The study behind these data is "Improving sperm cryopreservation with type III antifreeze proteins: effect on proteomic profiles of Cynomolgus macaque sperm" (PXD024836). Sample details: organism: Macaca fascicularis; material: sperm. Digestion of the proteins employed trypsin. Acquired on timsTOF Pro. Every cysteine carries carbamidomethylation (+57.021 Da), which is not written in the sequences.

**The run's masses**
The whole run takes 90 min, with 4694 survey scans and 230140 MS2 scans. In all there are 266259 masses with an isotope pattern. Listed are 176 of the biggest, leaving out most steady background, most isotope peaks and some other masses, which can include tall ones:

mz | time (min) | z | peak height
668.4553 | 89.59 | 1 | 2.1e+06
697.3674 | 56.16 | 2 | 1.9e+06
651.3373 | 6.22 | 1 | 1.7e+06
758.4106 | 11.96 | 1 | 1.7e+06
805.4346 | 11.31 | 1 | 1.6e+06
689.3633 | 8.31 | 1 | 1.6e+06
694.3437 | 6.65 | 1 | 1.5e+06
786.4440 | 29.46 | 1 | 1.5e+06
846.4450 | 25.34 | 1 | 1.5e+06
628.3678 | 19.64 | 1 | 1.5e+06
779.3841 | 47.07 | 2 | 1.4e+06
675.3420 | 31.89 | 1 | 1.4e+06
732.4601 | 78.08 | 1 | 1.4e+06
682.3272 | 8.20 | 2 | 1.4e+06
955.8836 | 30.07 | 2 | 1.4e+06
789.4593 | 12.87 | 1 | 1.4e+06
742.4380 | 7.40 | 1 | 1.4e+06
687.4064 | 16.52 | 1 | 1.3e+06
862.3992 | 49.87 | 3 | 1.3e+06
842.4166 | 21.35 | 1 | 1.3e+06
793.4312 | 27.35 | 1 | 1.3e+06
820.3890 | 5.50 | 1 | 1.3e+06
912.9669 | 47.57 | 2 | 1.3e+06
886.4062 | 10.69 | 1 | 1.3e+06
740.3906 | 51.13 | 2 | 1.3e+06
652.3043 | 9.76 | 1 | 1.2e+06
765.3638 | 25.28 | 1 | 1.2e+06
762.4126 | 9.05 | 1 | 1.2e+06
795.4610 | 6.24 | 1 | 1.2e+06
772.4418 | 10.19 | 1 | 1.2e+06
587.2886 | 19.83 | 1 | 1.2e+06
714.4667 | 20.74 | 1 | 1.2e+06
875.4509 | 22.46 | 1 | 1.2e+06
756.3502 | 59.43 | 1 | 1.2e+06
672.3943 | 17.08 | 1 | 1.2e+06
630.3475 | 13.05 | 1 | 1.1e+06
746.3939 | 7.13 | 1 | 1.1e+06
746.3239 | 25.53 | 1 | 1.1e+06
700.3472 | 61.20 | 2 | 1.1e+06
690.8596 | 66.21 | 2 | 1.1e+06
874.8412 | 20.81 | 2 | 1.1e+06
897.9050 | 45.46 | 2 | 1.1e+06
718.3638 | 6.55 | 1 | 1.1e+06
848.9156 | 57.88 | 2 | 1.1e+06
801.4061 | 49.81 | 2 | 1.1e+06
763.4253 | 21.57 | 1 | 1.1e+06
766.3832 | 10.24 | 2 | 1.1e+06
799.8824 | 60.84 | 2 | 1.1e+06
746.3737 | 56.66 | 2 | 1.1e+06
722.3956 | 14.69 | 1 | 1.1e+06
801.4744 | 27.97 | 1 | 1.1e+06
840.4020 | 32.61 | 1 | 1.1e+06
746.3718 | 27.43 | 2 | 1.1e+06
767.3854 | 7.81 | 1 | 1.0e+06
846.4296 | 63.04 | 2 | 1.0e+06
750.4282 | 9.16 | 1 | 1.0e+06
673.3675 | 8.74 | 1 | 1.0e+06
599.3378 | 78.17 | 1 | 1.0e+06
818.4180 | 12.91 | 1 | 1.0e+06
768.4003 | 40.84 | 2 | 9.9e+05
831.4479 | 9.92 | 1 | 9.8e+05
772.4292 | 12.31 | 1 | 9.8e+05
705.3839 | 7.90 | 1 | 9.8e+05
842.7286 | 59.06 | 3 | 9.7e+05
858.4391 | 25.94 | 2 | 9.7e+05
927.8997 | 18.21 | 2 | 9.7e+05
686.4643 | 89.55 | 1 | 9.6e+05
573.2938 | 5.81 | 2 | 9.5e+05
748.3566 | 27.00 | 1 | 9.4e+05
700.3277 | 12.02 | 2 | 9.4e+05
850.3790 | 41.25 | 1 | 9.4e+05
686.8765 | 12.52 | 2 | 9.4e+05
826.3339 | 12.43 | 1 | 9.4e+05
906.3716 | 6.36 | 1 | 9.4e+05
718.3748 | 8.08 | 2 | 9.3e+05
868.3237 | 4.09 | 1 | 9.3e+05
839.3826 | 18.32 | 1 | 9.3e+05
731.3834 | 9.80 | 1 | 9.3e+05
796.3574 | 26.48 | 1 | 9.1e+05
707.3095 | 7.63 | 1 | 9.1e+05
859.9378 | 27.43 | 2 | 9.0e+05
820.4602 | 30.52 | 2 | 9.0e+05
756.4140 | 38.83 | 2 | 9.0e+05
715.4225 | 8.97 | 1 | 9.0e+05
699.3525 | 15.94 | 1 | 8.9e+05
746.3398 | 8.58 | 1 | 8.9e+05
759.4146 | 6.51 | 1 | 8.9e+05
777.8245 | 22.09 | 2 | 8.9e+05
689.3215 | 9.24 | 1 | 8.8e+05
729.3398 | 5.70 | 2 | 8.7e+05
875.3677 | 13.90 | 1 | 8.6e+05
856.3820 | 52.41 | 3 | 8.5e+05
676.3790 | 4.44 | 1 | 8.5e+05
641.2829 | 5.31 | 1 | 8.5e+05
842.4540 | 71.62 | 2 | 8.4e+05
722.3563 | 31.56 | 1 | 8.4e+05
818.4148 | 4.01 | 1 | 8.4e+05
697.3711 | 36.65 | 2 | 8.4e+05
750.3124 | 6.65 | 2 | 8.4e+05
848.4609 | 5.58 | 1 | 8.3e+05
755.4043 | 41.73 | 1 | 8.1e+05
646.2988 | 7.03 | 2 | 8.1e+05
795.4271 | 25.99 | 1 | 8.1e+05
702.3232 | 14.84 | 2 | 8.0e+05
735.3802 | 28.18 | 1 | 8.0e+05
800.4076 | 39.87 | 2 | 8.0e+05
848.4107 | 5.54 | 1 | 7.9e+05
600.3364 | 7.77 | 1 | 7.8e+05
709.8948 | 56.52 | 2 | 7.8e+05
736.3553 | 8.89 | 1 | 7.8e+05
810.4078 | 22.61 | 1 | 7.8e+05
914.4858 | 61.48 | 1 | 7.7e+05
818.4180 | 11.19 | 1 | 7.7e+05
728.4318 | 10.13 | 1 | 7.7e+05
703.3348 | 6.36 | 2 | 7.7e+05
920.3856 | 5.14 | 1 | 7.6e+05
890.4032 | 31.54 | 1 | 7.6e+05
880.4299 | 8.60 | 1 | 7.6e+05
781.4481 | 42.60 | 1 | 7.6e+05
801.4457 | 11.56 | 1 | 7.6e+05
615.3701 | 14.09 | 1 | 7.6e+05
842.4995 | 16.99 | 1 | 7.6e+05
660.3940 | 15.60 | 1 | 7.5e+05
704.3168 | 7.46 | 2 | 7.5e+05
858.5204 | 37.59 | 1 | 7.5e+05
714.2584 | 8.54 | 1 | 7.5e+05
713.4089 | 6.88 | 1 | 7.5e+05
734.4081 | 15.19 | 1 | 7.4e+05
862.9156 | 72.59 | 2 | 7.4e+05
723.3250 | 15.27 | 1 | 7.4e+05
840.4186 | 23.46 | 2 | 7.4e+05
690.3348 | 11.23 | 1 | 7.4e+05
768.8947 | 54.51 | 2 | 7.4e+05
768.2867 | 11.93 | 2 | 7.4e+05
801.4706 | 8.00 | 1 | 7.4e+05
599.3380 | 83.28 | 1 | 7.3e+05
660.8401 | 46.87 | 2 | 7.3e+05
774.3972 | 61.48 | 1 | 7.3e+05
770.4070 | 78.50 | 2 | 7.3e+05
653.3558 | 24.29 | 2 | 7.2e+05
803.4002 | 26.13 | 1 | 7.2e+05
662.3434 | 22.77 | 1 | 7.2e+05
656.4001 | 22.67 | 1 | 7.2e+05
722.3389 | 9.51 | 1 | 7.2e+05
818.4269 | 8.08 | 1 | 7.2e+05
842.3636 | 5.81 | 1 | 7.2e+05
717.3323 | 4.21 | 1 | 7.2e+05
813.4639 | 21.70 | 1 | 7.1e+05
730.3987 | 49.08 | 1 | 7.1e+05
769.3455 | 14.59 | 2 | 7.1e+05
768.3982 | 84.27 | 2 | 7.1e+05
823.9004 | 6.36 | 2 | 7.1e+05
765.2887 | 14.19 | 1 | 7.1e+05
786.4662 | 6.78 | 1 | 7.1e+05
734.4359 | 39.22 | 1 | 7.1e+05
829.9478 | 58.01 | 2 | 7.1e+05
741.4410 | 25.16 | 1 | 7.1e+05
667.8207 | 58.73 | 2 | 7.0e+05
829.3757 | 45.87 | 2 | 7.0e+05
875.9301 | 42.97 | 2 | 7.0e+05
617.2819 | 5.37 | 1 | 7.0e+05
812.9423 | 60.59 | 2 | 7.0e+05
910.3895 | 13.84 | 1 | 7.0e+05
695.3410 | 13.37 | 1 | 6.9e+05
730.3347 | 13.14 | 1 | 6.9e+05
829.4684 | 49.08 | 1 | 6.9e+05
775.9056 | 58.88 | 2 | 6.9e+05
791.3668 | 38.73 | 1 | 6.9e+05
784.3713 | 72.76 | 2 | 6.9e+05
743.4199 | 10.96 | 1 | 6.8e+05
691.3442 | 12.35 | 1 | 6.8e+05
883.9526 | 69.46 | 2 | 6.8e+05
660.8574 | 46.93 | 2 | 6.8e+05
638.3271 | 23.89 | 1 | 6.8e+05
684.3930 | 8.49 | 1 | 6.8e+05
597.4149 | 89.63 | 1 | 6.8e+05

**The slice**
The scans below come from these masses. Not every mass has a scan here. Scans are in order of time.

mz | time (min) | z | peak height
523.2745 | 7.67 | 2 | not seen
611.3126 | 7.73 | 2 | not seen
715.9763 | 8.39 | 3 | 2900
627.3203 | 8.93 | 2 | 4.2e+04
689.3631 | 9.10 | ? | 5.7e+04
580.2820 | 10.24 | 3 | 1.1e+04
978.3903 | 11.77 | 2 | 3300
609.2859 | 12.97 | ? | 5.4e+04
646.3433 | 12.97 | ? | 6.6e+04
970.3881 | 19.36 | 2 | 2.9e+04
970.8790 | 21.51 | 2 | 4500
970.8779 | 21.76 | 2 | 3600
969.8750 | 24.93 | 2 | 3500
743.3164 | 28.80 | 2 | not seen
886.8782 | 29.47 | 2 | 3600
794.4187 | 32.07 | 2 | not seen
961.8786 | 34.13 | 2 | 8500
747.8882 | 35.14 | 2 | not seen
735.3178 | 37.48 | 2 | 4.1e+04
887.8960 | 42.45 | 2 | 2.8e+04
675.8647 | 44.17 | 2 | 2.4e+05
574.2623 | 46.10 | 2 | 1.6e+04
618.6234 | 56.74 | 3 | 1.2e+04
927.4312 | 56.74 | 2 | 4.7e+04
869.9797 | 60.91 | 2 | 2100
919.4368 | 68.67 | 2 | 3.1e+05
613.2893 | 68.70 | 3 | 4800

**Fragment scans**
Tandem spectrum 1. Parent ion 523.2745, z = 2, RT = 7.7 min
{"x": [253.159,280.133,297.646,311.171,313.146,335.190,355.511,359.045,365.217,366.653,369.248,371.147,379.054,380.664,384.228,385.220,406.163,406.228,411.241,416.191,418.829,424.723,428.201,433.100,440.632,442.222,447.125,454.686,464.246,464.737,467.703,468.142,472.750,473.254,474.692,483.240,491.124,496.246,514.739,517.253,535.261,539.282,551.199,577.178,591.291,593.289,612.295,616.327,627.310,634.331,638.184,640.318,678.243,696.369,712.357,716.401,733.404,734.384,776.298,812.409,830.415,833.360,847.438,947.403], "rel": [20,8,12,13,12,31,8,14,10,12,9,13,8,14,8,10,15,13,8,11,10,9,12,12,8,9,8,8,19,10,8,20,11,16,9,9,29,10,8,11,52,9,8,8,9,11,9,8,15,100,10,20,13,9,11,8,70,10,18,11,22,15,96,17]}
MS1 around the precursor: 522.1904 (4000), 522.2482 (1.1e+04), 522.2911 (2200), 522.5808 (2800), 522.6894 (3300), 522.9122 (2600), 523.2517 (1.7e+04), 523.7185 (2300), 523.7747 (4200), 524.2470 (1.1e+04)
Assignment: TPNVVEATSK
Certainty: firm
Explained peaks: 335.190 y3, 406.228 y4, 535.261 y5, 634.331 y6, 733.404 y7, 847.438 y8, 472.750 y9++, 313.146 b3, 640.318 b6, 812.409 b8, 517.253 y5-H2O, 616.327 y6-H2O, 830.415 y8-NH3, 464.246 y9-NH3++, 442.222 internal NVVE

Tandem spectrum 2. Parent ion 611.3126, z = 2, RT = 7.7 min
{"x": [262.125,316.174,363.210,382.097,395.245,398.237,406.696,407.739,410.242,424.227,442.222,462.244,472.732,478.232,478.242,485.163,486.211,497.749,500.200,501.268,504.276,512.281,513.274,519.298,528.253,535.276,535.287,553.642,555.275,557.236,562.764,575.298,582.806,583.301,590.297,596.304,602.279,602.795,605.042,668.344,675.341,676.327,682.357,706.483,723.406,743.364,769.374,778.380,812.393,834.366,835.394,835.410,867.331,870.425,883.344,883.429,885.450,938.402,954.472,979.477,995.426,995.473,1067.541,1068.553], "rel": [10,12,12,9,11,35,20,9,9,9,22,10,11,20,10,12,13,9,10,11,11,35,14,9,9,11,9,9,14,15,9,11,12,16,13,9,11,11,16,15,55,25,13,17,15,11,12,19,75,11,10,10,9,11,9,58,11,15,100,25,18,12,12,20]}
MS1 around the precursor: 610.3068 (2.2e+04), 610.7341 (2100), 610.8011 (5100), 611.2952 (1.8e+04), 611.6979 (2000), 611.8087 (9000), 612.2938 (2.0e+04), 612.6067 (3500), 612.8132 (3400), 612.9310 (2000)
Assignment: GPIAAHYGGPGPK
Certainty: firm
Explained peaks: 398.237 y4, 512.281 y6, 675.341 y7, 812.393 y8, 883.429 y9, 442.222 y9++, 954.472 y10, 1067.541 y11, 582.806 y12++, 410.242 b5, 602.795 prec-NH3++

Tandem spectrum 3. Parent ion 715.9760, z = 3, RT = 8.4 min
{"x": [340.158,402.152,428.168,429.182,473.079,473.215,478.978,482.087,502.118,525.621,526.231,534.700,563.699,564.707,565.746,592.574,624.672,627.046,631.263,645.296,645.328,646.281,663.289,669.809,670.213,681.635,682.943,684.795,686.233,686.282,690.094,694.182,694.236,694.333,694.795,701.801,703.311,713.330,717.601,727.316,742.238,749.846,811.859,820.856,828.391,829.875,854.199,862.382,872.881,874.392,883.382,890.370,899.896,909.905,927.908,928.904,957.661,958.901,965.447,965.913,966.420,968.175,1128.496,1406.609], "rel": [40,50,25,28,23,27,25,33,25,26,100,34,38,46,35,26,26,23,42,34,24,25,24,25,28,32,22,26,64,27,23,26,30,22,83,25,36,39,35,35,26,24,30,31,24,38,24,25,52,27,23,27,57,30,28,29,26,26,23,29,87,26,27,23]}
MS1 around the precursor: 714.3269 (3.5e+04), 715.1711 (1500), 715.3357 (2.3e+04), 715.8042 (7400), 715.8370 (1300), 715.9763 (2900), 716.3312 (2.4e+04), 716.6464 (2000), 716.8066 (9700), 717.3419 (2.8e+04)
Assignment: SQDASSNLSQHEAAGHPHSW
Certainty: good
Explained peaks: 429.182 y3, 526.231 y4, 663.289 y5, 862.382 y8, 1128.496 y10, 872.881 y16++, 965.913 y18++, 402.152 b4, 890.370 b9, 927.908 b18++, 820.856 y15-NH3++, 899.896 y17-NH3++

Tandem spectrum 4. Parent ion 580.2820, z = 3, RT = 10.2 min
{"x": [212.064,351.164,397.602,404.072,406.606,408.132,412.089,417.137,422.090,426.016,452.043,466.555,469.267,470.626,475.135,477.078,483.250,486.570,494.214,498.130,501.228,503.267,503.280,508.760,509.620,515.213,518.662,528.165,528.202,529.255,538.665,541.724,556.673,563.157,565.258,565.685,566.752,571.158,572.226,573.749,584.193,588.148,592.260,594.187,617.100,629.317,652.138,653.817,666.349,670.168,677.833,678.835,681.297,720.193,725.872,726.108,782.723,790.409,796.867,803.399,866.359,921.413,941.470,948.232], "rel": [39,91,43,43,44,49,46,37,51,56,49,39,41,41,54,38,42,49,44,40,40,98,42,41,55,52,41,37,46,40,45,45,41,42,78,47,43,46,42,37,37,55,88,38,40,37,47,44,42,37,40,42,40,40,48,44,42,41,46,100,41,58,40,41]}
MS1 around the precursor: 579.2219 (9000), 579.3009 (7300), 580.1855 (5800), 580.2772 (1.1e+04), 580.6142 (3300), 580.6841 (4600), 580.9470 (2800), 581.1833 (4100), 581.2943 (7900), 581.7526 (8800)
Assignment: CKPNHWIHYENLK
Certainty: tentative
Explained peaks: 503.280 y4, 666.349 y5, 803.399 y6, 725.872 y11++, 796.867 b12++

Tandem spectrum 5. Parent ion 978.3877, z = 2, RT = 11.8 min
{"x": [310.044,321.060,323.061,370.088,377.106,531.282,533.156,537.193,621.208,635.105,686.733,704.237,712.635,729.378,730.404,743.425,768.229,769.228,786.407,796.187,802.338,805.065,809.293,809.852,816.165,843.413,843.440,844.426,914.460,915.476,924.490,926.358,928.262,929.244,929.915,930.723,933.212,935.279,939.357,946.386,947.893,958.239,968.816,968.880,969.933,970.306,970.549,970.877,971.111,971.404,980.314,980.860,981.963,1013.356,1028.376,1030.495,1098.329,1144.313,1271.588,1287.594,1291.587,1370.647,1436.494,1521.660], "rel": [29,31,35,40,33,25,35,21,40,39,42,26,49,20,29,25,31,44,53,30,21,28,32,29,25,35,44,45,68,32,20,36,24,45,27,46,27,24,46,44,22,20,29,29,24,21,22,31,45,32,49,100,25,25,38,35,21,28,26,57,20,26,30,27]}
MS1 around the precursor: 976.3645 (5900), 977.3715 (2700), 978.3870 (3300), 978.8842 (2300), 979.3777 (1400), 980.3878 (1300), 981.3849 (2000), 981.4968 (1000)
Assignment: CCNSM(ox)VCNAGGPTNLER
Certainty: firm
Explained peaks: 531.282 y4, 729.378 y6, 786.407 y7, 843.413 y8, 914.460 y9, 1287.594 y12, 1521.660 y14, 321.060 b2, 768.229 b6, 928.262 b7, 809.852 y15-NH3++, 704.237 b6-CH4SO, 946.386 prec-CH4SO++

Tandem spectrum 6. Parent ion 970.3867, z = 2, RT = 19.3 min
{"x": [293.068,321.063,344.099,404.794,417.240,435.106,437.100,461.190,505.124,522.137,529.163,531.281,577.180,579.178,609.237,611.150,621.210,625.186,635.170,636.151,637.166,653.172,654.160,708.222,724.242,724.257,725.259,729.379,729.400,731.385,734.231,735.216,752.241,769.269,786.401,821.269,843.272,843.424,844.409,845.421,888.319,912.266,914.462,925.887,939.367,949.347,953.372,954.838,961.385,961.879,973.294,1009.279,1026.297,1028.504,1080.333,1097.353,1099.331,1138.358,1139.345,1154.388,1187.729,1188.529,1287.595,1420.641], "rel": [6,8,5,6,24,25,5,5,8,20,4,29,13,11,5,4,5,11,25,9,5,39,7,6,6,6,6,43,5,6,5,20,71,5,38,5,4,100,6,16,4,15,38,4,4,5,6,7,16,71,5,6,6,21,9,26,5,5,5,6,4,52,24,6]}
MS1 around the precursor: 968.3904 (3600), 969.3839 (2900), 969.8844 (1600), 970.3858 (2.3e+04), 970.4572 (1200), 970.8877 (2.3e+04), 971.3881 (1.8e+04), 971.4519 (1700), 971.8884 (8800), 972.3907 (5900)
Against scan 5, the neutral mass is about 16.00 Da lighter. Shared peaks include that scan's b2, y4, y6, y7, y8, y9 and y12. Moved by the same mass: scan 5's b6 to 752.241, b7 to 912.266.
Assignment: CCNSMVCNAGGPTNLER
Certainty: firm
Explained peaks: 417.240 y3, 531.281 y4, 729.379 y6, 786.401 y7, 843.424 y8, 914.462 y9, 1028.504 y10, 1188.529 y11, 1287.595 y12, 321.063 b2, 435.106 b3, 522.137 b4, 653.172 b5, 752.241 b6, 912.266 b7, 1026.297 b8, 1097.353 b9, 1154.388 b10, 635.170 b5-H2O, 636.151 b5-NH3, 734.231 b6-H2O, 735.216 b6-NH3, 1009.279 b8-NH3, 1080.333 b9-NH3, 293.068 a2, 625.186 a5, 961.385 prec-H2O++, 961.879 prec-NH3++

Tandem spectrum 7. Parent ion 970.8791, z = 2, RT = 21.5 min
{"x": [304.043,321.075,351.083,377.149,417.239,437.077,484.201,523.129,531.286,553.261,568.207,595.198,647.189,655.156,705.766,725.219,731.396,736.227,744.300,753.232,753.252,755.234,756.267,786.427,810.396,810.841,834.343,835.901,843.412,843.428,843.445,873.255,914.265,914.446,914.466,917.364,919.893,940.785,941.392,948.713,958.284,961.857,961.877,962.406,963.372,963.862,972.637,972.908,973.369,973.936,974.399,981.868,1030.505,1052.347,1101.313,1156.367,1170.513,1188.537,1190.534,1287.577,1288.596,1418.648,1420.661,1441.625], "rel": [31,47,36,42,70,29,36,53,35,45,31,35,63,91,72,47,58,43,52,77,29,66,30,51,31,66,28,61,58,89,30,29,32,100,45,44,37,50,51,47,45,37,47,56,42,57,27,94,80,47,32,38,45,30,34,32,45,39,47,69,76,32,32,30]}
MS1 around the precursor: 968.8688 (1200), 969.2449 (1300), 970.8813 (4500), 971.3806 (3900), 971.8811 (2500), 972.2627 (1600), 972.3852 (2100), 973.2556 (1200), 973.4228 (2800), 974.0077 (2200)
Compared with scan 6, this peptide measures about 0.98 Da heavier. Recurring here: scan 6's y4, y8, y9 and y11. Moved by the same mass: scan 6's b4 to 523.129, b6 to 753.232.
Assignment: CCN(deam)SMVCNAGGPTNLER
Certainty: good
Explained peaks: 531.286 y4, 843.428 y8, 914.466 y9, 1188.537 y11, 1418.648 y13, 523.129 b4, 753.232 b6, 961.877 prec-H2O++

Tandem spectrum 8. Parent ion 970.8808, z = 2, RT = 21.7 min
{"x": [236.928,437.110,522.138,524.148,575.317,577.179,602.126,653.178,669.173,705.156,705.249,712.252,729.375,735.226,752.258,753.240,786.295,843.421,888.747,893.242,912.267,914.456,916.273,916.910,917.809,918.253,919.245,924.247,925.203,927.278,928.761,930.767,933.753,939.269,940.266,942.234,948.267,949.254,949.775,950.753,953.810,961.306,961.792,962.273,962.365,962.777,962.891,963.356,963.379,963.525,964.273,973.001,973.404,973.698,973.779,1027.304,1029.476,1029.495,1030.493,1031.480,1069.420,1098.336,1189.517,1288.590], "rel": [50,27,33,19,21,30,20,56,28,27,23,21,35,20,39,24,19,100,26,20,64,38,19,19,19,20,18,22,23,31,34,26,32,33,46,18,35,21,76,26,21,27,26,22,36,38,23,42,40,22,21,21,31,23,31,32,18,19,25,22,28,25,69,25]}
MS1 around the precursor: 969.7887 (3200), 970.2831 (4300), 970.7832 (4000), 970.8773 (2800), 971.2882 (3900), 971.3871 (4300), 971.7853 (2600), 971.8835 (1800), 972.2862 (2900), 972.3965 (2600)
Relative to scan 6, the neutral mass is about 0.99 Da heavier. The peaks in common include that scan's b4, b5, b6, b7, y6, y8 and y9. Moved by the same mass: that scan's b8 to 1027.304, b9 to 1098.336, y10 to 1029.495, y11 to 1189.517, y12 to 1288.590.
Assignment: CCNSMVCN(deam)AGGPTNLER
Certainty: fair
Explained peaks: 729.375 y6, 843.421 y8, 914.456 y9, 1029.495 y10, 1189.517 y11, 1288.590 y12, 522.138 b4, 653.178 b5, 752.258 b6, 912.267 b7, 1027.304 b8, 1098.336 b9, 735.226 b6-NH3, 962.365 prec-NH3++

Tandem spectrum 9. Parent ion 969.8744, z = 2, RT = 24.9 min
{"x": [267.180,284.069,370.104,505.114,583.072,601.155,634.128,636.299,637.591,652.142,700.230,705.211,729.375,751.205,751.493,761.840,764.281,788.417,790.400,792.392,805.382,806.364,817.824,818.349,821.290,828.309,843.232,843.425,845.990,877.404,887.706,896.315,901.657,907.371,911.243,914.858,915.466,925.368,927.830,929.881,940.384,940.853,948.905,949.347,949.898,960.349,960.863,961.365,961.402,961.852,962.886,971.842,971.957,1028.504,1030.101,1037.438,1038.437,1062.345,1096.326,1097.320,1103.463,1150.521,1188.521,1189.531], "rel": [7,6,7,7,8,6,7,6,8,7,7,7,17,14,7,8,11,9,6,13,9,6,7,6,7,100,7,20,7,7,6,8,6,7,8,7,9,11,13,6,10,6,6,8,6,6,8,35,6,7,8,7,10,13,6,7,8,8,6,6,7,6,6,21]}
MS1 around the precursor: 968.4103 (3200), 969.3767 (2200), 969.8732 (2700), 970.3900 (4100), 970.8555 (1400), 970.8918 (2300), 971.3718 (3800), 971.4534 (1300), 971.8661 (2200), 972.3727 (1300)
Assignment: CCN(-nh3)SM(ox)VCNAGGPTNLER
Certainty: tentative
Explained peaks: 729.375 y6, 843.425 y8, 1028.504 y10, 1188.521 y11, 505.114 b4, 652.142 b5, 751.205 b6, 911.243 b7, 1096.326 b9, 634.128 b5-H2O, 960.863 prec-H2O++, 961.365 prec-NH3++, 1097.320 b9 isotope

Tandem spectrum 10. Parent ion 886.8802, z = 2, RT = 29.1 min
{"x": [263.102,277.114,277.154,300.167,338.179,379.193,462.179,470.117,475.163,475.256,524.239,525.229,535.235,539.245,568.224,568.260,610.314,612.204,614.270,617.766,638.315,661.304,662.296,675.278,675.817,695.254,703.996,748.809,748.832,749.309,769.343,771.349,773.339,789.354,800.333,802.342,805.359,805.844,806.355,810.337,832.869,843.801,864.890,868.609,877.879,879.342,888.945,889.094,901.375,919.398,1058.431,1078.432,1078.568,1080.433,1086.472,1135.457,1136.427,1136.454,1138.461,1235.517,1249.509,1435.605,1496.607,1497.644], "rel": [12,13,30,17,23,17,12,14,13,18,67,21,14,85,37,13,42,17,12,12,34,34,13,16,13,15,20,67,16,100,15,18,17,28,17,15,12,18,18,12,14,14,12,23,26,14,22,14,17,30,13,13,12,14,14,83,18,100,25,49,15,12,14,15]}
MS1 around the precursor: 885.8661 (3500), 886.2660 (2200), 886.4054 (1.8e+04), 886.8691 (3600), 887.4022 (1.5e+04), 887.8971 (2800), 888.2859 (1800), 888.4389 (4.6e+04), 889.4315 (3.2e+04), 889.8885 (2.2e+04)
Assignment: YIFDVGCEQHGEYR
Certainty: firm
Explained peaks: 338.179 y2, 524.239 y4, 661.304 y5, 789.354 y6, 1078.432 y8, 1135.457 y9, 568.224 y9++, 617.766 y10++, 675.278 y11++, 1496.607 y12, 748.809 y12++, 805.359 y13++, 277.154 b2, 539.245 b4, 638.315 b5, 1249.509 b10, 1435.605 b12, 771.349 y6-H2O, 901.375 y7-NH3, 877.879 prec-H2O++, 263.102 internal FD, 749.309 y12++ isotope, 1136.454 y9 isotope

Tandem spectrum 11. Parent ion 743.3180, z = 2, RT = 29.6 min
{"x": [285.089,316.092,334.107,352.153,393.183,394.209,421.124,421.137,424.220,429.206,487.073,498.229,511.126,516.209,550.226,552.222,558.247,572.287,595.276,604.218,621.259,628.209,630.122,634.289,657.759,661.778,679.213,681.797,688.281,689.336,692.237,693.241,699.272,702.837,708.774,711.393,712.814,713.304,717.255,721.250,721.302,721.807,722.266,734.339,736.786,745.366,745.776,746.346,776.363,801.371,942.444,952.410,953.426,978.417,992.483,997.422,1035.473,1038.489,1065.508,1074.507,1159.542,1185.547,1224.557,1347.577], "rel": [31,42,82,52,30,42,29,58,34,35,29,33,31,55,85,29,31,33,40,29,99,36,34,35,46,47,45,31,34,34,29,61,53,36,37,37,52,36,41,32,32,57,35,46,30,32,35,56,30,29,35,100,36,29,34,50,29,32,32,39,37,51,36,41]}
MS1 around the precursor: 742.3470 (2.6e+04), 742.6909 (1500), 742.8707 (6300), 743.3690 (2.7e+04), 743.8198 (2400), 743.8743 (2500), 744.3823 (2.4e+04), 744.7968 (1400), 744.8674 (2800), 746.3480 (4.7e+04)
Assignment: M(ox)DASLSMLANCEK
Certainty: firm
Explained peaks: 550.226 y4, 734.339 y6, 952.410 y8, 1065.508 y9, 334.107 b3, 421.137 b4, 621.259 b6, 316.092 b3-H2O, 516.209 b5-H2O, 801.371 b8-CH4SO

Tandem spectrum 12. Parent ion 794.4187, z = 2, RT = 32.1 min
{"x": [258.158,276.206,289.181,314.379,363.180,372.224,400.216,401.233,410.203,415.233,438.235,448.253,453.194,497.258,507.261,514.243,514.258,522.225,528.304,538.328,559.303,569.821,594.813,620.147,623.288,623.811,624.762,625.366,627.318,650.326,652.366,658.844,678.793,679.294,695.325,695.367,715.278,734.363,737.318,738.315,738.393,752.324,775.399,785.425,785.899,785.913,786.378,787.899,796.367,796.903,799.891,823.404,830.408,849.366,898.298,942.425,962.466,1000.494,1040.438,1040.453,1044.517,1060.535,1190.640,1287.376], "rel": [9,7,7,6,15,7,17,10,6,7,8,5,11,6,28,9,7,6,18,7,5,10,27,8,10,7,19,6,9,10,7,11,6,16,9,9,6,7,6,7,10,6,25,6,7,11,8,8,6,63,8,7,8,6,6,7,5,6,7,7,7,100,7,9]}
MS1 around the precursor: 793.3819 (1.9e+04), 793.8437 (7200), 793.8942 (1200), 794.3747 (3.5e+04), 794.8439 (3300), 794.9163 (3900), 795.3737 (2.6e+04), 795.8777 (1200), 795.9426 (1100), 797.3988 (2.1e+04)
Assignment: LSAQKPLLDDGQFR
Certainty: good
Explained peaks: 507.261 y4, 737.318 y6, 1060.535 y9, 594.813 y10++, 658.844 y11++, 400.216 b4, 528.304 b5, 625.366 b6, 650.326 y11-NH3++, 785.425 prec-H2O++, 785.913 prec-NH3++

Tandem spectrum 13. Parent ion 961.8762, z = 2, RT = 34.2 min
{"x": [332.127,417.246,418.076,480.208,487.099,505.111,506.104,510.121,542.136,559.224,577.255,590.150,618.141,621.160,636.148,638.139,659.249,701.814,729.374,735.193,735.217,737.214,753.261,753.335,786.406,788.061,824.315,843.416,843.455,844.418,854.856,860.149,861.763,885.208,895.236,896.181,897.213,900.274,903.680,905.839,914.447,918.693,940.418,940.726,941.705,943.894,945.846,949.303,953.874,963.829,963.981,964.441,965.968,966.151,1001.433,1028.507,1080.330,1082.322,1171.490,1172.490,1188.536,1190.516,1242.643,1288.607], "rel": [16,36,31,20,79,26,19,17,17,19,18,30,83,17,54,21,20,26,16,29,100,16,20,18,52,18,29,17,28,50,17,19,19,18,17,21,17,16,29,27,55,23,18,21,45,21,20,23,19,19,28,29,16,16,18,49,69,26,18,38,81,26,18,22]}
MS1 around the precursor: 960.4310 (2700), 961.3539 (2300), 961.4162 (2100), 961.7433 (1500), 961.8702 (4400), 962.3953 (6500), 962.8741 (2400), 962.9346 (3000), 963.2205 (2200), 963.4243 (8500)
Relative to scan 6, the neutral mass is about 17.02 Da lighter. The peaks in common include scan 6's y3, y6, y7, y8, y9, y10 and y11. Moved by the same mass: scan 6's b3 to 418.076, b4 to 505.111, b5 to 636.148, b6 to 735.217, b7 to 895.236.
Assignment: CCN(-nh3)SMVCNAGGPTNLER
Certainty: good
Explained peaks: 417.246 y3, 729.374 y6, 786.406 y7, 843.416 y8, 914.447 y9, 1028.507 y10, 1188.536 y11, 753.335 y14++, 418.076 b3, 505.111 b4, 636.148 b5, 735.217 b6, 895.236 b7, 1080.330 b9, 1171.490 y11-NH3, 487.099 b4-H2O, 618.141 b5-H2O

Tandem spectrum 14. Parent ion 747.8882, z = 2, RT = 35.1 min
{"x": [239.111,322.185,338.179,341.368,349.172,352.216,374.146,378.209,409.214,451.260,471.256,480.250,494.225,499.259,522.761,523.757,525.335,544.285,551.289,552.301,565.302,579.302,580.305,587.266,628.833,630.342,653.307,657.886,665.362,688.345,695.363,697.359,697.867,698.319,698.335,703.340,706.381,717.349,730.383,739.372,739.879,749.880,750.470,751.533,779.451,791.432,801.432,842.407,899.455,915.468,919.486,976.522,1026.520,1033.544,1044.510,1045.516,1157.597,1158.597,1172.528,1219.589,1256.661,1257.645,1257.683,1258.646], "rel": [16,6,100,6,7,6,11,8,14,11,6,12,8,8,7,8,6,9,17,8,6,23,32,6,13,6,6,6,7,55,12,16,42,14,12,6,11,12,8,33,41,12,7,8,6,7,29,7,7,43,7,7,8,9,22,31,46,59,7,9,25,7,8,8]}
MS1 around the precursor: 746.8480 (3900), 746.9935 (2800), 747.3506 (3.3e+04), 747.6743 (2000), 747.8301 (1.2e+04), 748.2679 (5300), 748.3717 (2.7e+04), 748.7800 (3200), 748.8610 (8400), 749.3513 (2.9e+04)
Assignment: THVIENLHAAAYR
Certainty: firm
Explained peaks: 409.214 y3, 480.250 y4, 551.289 y5, 688.345 y6, 801.432 y7, 915.468 y8, 1044.510 y9, 522.761 y9++, 1256.661 y11, 628.833 y11++, 697.359 y12++, 239.111 b2, 338.179 b3, 451.260 b4, 580.305 b5, 1157.597 b11, 579.302 b11++, 499.259 b9-H2O++, 739.372 prec-NH3++, 322.185 internal LHA, 739.879 prec-NH3++ isotope, 1158.597 b11 isotope

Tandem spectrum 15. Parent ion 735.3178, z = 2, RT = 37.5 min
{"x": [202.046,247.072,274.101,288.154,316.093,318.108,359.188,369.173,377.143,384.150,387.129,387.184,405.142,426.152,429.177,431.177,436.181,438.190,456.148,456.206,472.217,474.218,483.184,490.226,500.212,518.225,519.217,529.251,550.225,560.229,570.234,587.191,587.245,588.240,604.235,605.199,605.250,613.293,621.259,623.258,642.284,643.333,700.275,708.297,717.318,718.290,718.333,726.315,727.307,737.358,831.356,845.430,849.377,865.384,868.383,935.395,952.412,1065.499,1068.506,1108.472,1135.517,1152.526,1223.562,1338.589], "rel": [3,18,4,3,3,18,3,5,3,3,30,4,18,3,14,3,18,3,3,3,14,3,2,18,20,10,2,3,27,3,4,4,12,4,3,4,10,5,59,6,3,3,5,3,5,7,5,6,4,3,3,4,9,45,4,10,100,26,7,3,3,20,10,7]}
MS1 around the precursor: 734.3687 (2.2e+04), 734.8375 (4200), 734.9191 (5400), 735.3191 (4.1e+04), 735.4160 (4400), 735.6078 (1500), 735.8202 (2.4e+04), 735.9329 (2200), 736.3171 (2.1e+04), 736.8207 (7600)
Relative to scan 11, the neutral mass is about 16.00 Da lighter. Shared peaks include scan 11's y4, y8 and y9. Moved by the same mass: that scan's b3 to 318.108, b4 to 405.142, b6 to 605.250.
Assignment: MDASLSMLANCEK
Certainty: firm
Explained peaks: 436.181 y3, 550.225 y4, 621.259 y5, 865.384 y7, 952.412 y8, 1065.499 y9, 1152.526 y10, 1223.562 y11, 1338.589 y12, 247.072 b2, 318.108 b3, 405.142 b4, 518.225 b5, 605.250 b6, 849.377 b8, 604.235 y5-NH3, 717.318 y6-NH3, 935.395 y8-NH3, 387.129 b4-H2O, 500.212 b5-H2O, 587.245 b6-H2O, 377.143 a4, 490.226 a5, 726.315 prec-H2O++, 274.101 internal DAS, 288.154 internal SLS, 359.188 internal ASLS, 387.184 internal DASL

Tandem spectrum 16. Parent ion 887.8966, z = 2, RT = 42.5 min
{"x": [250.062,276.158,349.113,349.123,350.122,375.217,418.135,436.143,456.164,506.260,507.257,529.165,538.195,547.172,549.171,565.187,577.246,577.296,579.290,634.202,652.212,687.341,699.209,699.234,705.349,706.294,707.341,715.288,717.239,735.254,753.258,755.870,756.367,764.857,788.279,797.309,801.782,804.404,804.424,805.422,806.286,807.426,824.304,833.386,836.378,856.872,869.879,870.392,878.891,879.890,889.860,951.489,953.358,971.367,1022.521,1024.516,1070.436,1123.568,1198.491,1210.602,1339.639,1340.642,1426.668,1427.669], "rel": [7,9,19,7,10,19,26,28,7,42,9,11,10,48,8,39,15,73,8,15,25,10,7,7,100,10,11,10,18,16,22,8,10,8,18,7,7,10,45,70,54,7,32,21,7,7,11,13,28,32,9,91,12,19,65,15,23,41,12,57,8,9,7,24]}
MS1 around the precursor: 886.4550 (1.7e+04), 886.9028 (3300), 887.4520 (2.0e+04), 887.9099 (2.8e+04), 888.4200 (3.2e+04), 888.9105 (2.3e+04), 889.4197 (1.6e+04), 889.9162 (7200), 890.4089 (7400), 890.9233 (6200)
Assignment: SCTSESTAFVQAMVEK
Certainty: firm
Explained peaks: 276.158 y2, 375.217 y3, 506.260 y4, 577.296 y5, 705.349 y6, 804.424 y7, 951.489 y8, 1022.521 y9, 1123.568 y10, 1210.602 y11, 1339.639 y12, 1426.668 y13, 349.113 b3, 436.143 b4, 565.187 b5, 652.212 b6, 753.258 b7, 824.304 b8, 971.367 b9, 1070.436 b10, 1198.491 b11, 687.341 y6-H2O, 418.135 b4-H2O, 547.172 b5-H2O, 634.202 b6-H2O, 735.254 b7-H2O, 806.286 b8-H2O, 953.358 b9-H2O, 878.891 prec-H2O++, 1340.642 y12 isotope

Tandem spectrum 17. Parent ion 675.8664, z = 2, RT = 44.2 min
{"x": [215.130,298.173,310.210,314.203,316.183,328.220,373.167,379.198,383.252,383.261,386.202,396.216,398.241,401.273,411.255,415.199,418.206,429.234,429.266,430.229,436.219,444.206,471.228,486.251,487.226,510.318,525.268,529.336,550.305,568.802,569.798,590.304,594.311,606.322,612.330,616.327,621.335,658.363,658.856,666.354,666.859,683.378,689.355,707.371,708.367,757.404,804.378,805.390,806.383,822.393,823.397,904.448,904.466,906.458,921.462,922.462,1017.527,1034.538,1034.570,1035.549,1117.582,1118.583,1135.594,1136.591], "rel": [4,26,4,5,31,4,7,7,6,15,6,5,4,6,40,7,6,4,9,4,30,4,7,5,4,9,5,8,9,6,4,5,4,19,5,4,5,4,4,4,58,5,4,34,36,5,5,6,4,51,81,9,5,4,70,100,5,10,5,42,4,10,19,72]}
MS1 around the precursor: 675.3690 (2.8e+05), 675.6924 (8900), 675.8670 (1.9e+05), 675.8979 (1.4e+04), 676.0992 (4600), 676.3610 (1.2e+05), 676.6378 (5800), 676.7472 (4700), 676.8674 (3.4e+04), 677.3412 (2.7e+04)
Assignment: no peptide assigned

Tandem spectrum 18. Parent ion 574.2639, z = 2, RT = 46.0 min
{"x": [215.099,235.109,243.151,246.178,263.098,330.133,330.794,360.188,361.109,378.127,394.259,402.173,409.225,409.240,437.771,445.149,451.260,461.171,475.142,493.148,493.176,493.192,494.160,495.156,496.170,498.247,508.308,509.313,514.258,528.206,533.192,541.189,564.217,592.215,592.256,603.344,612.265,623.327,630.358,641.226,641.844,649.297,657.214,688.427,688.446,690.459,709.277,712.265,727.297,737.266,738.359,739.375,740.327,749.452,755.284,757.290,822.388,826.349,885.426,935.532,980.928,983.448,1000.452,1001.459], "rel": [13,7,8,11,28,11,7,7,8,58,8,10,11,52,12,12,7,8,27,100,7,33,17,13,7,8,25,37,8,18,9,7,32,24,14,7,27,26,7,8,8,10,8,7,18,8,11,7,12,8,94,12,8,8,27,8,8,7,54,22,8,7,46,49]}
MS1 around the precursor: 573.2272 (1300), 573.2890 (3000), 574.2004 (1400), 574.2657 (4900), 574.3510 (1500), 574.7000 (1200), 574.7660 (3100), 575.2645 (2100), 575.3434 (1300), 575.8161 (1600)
Assignment: FDFDDVYVK
Certainty: firm
Explained peaks: 246.178 y2, 409.240 y3, 508.308 y4, 623.327 y5, 738.359 y6, 885.426 y7, 1000.452 y8, 263.098 b2, 378.127 internal DFD, 493.148 internal DFDD, 1001.459 y8 isotope

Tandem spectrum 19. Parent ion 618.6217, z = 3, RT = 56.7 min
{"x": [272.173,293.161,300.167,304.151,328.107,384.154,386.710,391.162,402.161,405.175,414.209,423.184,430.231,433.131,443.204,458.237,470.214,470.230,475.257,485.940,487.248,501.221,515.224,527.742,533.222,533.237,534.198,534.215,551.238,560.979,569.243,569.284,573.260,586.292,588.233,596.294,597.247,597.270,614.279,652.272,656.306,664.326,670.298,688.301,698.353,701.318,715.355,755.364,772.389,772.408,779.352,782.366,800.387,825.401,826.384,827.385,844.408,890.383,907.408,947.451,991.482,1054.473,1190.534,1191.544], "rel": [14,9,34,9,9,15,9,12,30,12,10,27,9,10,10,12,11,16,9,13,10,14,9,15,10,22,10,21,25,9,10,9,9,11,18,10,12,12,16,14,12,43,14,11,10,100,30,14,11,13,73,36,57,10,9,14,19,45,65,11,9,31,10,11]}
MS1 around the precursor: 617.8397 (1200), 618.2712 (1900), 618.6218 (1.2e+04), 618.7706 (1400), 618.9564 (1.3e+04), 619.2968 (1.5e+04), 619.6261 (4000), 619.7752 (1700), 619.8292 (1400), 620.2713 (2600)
Assignment: LWGTQDVFQDIQEM(ox)K
Certainty: firm
Explained peaks: 423.184 y3, 551.238 y4, 664.326 y5, 779.352 y6, 907.408 y7, 1054.473 y8, 527.742 y8++, 300.167 b2, 458.237 b4, 586.292 b5, 701.318 b6, 800.387 b7, 947.451 b8, 1190.534 b10, 405.175 y3-H2O, 487.248 y4-CH4SO, 533.237 y4-H2O, 534.215 y4-NH3, 715.355 y6-CH4SO, 890.383 y7-NH3, 272.173 a2, 772.389 a7, 1191.544 b10 isotope

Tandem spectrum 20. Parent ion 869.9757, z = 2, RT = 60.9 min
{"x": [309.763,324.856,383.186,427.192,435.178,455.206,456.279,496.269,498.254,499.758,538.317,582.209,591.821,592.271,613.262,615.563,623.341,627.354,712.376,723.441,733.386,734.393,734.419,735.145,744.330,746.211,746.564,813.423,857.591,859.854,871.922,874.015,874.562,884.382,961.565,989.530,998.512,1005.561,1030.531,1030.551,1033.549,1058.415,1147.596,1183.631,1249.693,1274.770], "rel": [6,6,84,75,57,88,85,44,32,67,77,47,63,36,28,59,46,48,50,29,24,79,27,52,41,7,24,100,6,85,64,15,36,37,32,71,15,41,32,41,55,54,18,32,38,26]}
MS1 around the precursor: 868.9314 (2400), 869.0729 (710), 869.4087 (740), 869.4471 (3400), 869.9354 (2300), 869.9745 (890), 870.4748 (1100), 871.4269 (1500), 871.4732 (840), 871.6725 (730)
Assignment: no peptide assigned

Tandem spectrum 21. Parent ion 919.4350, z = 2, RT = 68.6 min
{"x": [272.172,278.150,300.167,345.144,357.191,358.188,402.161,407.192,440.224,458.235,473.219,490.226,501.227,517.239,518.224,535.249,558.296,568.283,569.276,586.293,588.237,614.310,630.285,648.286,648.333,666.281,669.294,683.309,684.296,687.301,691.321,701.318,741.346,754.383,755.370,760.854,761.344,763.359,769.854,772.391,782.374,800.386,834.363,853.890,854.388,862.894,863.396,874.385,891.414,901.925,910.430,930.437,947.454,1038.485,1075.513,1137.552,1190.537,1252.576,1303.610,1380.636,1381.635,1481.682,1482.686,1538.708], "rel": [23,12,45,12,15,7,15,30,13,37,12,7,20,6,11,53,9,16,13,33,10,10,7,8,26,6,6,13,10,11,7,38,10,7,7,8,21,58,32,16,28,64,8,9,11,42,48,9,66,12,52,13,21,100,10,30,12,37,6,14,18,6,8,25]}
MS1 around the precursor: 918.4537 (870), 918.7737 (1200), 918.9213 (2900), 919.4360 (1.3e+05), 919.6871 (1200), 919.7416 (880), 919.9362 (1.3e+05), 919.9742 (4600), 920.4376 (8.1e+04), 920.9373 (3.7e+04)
Compared with scan 19, this peptide measures about 15.99 Da lighter. Shared peaks include that scan's b2, b4, b5, b6, b7, b8 and b10. Moved by the same mass: scan 19's y3 to 407.192, y4 to 535.249, y5 to 648.333, y6 to 763.359, y7 to 891.414.
Assignment: LWGTQDVFQDIQEMK
Certainty: firm
Explained peaks: 278.150 y2, 407.192 y3, 535.249 y4, 648.333 y5, 763.359 y6, 891.414 y7, 1038.485 y8, 1137.552 y9, 569.276 y9++, 1252.576 y10, 1380.636 y11, 1481.682 y12, 741.346 y12++, 1538.708 y13, 769.854 y13++, 862.894 y14++, 300.167 b2, 357.191 b3, 458.235 b4, 586.293 b5, 701.318 b6, 800.386 b7, 947.454 b8, 1075.513 b9, 1190.537 b10, 1303.610 b11, 517.239 y4-H2O, 518.224 y4-NH3, 874.385 y7-NH3, 760.854 y13-H2O++, 761.344 y13-NH3++, 853.890 y14-H2O++, 854.388 y14-NH3++, 440.224 b4-H2O, 568.283 b5-H2O, 683.309 b6-H2O, 684.296 b6-NH3, 782.374 b7-H2O, 272.172 a2, 558.296 a5, 772.391 a7, 910.430 prec-H2O++, 402.161 internal GTQD, 490.226 internal QDVF, 863.396 y14++ isotope, 1381.635 y11 isotope, 1482.686 y12 isotope

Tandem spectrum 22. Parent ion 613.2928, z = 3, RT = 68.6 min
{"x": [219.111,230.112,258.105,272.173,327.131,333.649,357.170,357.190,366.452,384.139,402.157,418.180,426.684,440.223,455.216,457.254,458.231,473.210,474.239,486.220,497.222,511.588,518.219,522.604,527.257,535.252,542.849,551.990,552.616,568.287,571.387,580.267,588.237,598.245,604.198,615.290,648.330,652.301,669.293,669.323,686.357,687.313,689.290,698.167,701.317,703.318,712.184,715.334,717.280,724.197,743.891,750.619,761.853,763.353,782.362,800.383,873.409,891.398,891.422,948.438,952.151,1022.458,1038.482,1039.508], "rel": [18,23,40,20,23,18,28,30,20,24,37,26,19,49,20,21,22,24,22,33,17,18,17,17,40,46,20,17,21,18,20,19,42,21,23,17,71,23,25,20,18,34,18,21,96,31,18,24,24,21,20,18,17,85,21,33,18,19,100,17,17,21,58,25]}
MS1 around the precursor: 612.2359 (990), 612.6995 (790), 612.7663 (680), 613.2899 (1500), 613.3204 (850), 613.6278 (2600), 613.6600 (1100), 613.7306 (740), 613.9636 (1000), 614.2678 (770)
Same neutral mass as scan 21, at another charge and at about the same time. Shared peaks include that scan's b4, b6, b7, y4, y5, y6, y7 and y8.
Assignment: LWGTQDVFQDIQEMK
Certainty: firm
Explained peaks: 535.252 y4, 648.330 y5, 763.353 y6, 891.422 y7, 1038.482 y8, 357.190 b3, 458.231 b4, 701.317 b6, 800.383 b7, 518.219 y4-NH3, 873.409 y7-H2O, 440.223 b4-H2O, 568.287 b5-H2O, 782.362 b7-H2O, 272.173 a2, 357.170 internal QDI, 402.157 internal GTQD, 473.210 internal WGTQ

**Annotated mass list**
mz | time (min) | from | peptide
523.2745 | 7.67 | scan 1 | TPNVVEATSK
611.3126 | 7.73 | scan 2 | GPIAAHYGGPGPK
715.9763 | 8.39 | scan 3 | SQDASSNLSQHEAAGHPHSW
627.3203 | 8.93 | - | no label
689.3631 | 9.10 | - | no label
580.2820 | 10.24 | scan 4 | CKPNHWIHYENLK (uncertain)
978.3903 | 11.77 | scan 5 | CCNSM(ox)VCNAGGPTNLER
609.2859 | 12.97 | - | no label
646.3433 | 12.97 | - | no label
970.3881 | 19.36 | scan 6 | CCNSMVCNAGGPTNLER
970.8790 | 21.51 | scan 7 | CCN(deam)SMVCNAGGPTNLER
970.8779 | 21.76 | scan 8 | CCNSMVCN(deam)AGGPTNLER (uncertain)
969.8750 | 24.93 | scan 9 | CCN(-nh3)SM(ox)VCNAGGPTNLER (only a guess)
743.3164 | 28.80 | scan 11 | M(ox)DASLSMLANCEK
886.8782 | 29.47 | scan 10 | YIFDVGCEQHGEYR
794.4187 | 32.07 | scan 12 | LSAQKPLLDDGQFR
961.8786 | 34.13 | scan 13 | CCN(-nh3)SMVCNAGGPTNLER
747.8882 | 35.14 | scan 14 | THVIENLHAAAYR
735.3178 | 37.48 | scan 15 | MDASLSMLANCEK
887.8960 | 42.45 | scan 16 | SCTSESTAFVQAMVEK
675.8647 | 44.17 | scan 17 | no label
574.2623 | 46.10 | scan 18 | FDFDDVYVK
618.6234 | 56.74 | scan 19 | LWGTQDVFQDIQEM(ox)K
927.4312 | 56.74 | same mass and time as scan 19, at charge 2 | LWGTQDVFQDIQEM(ox)K
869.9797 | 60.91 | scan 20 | no label
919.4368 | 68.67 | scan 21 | LWGTQDVFQDIQEMK
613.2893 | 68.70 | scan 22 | LWGTQDVFQDIQEMK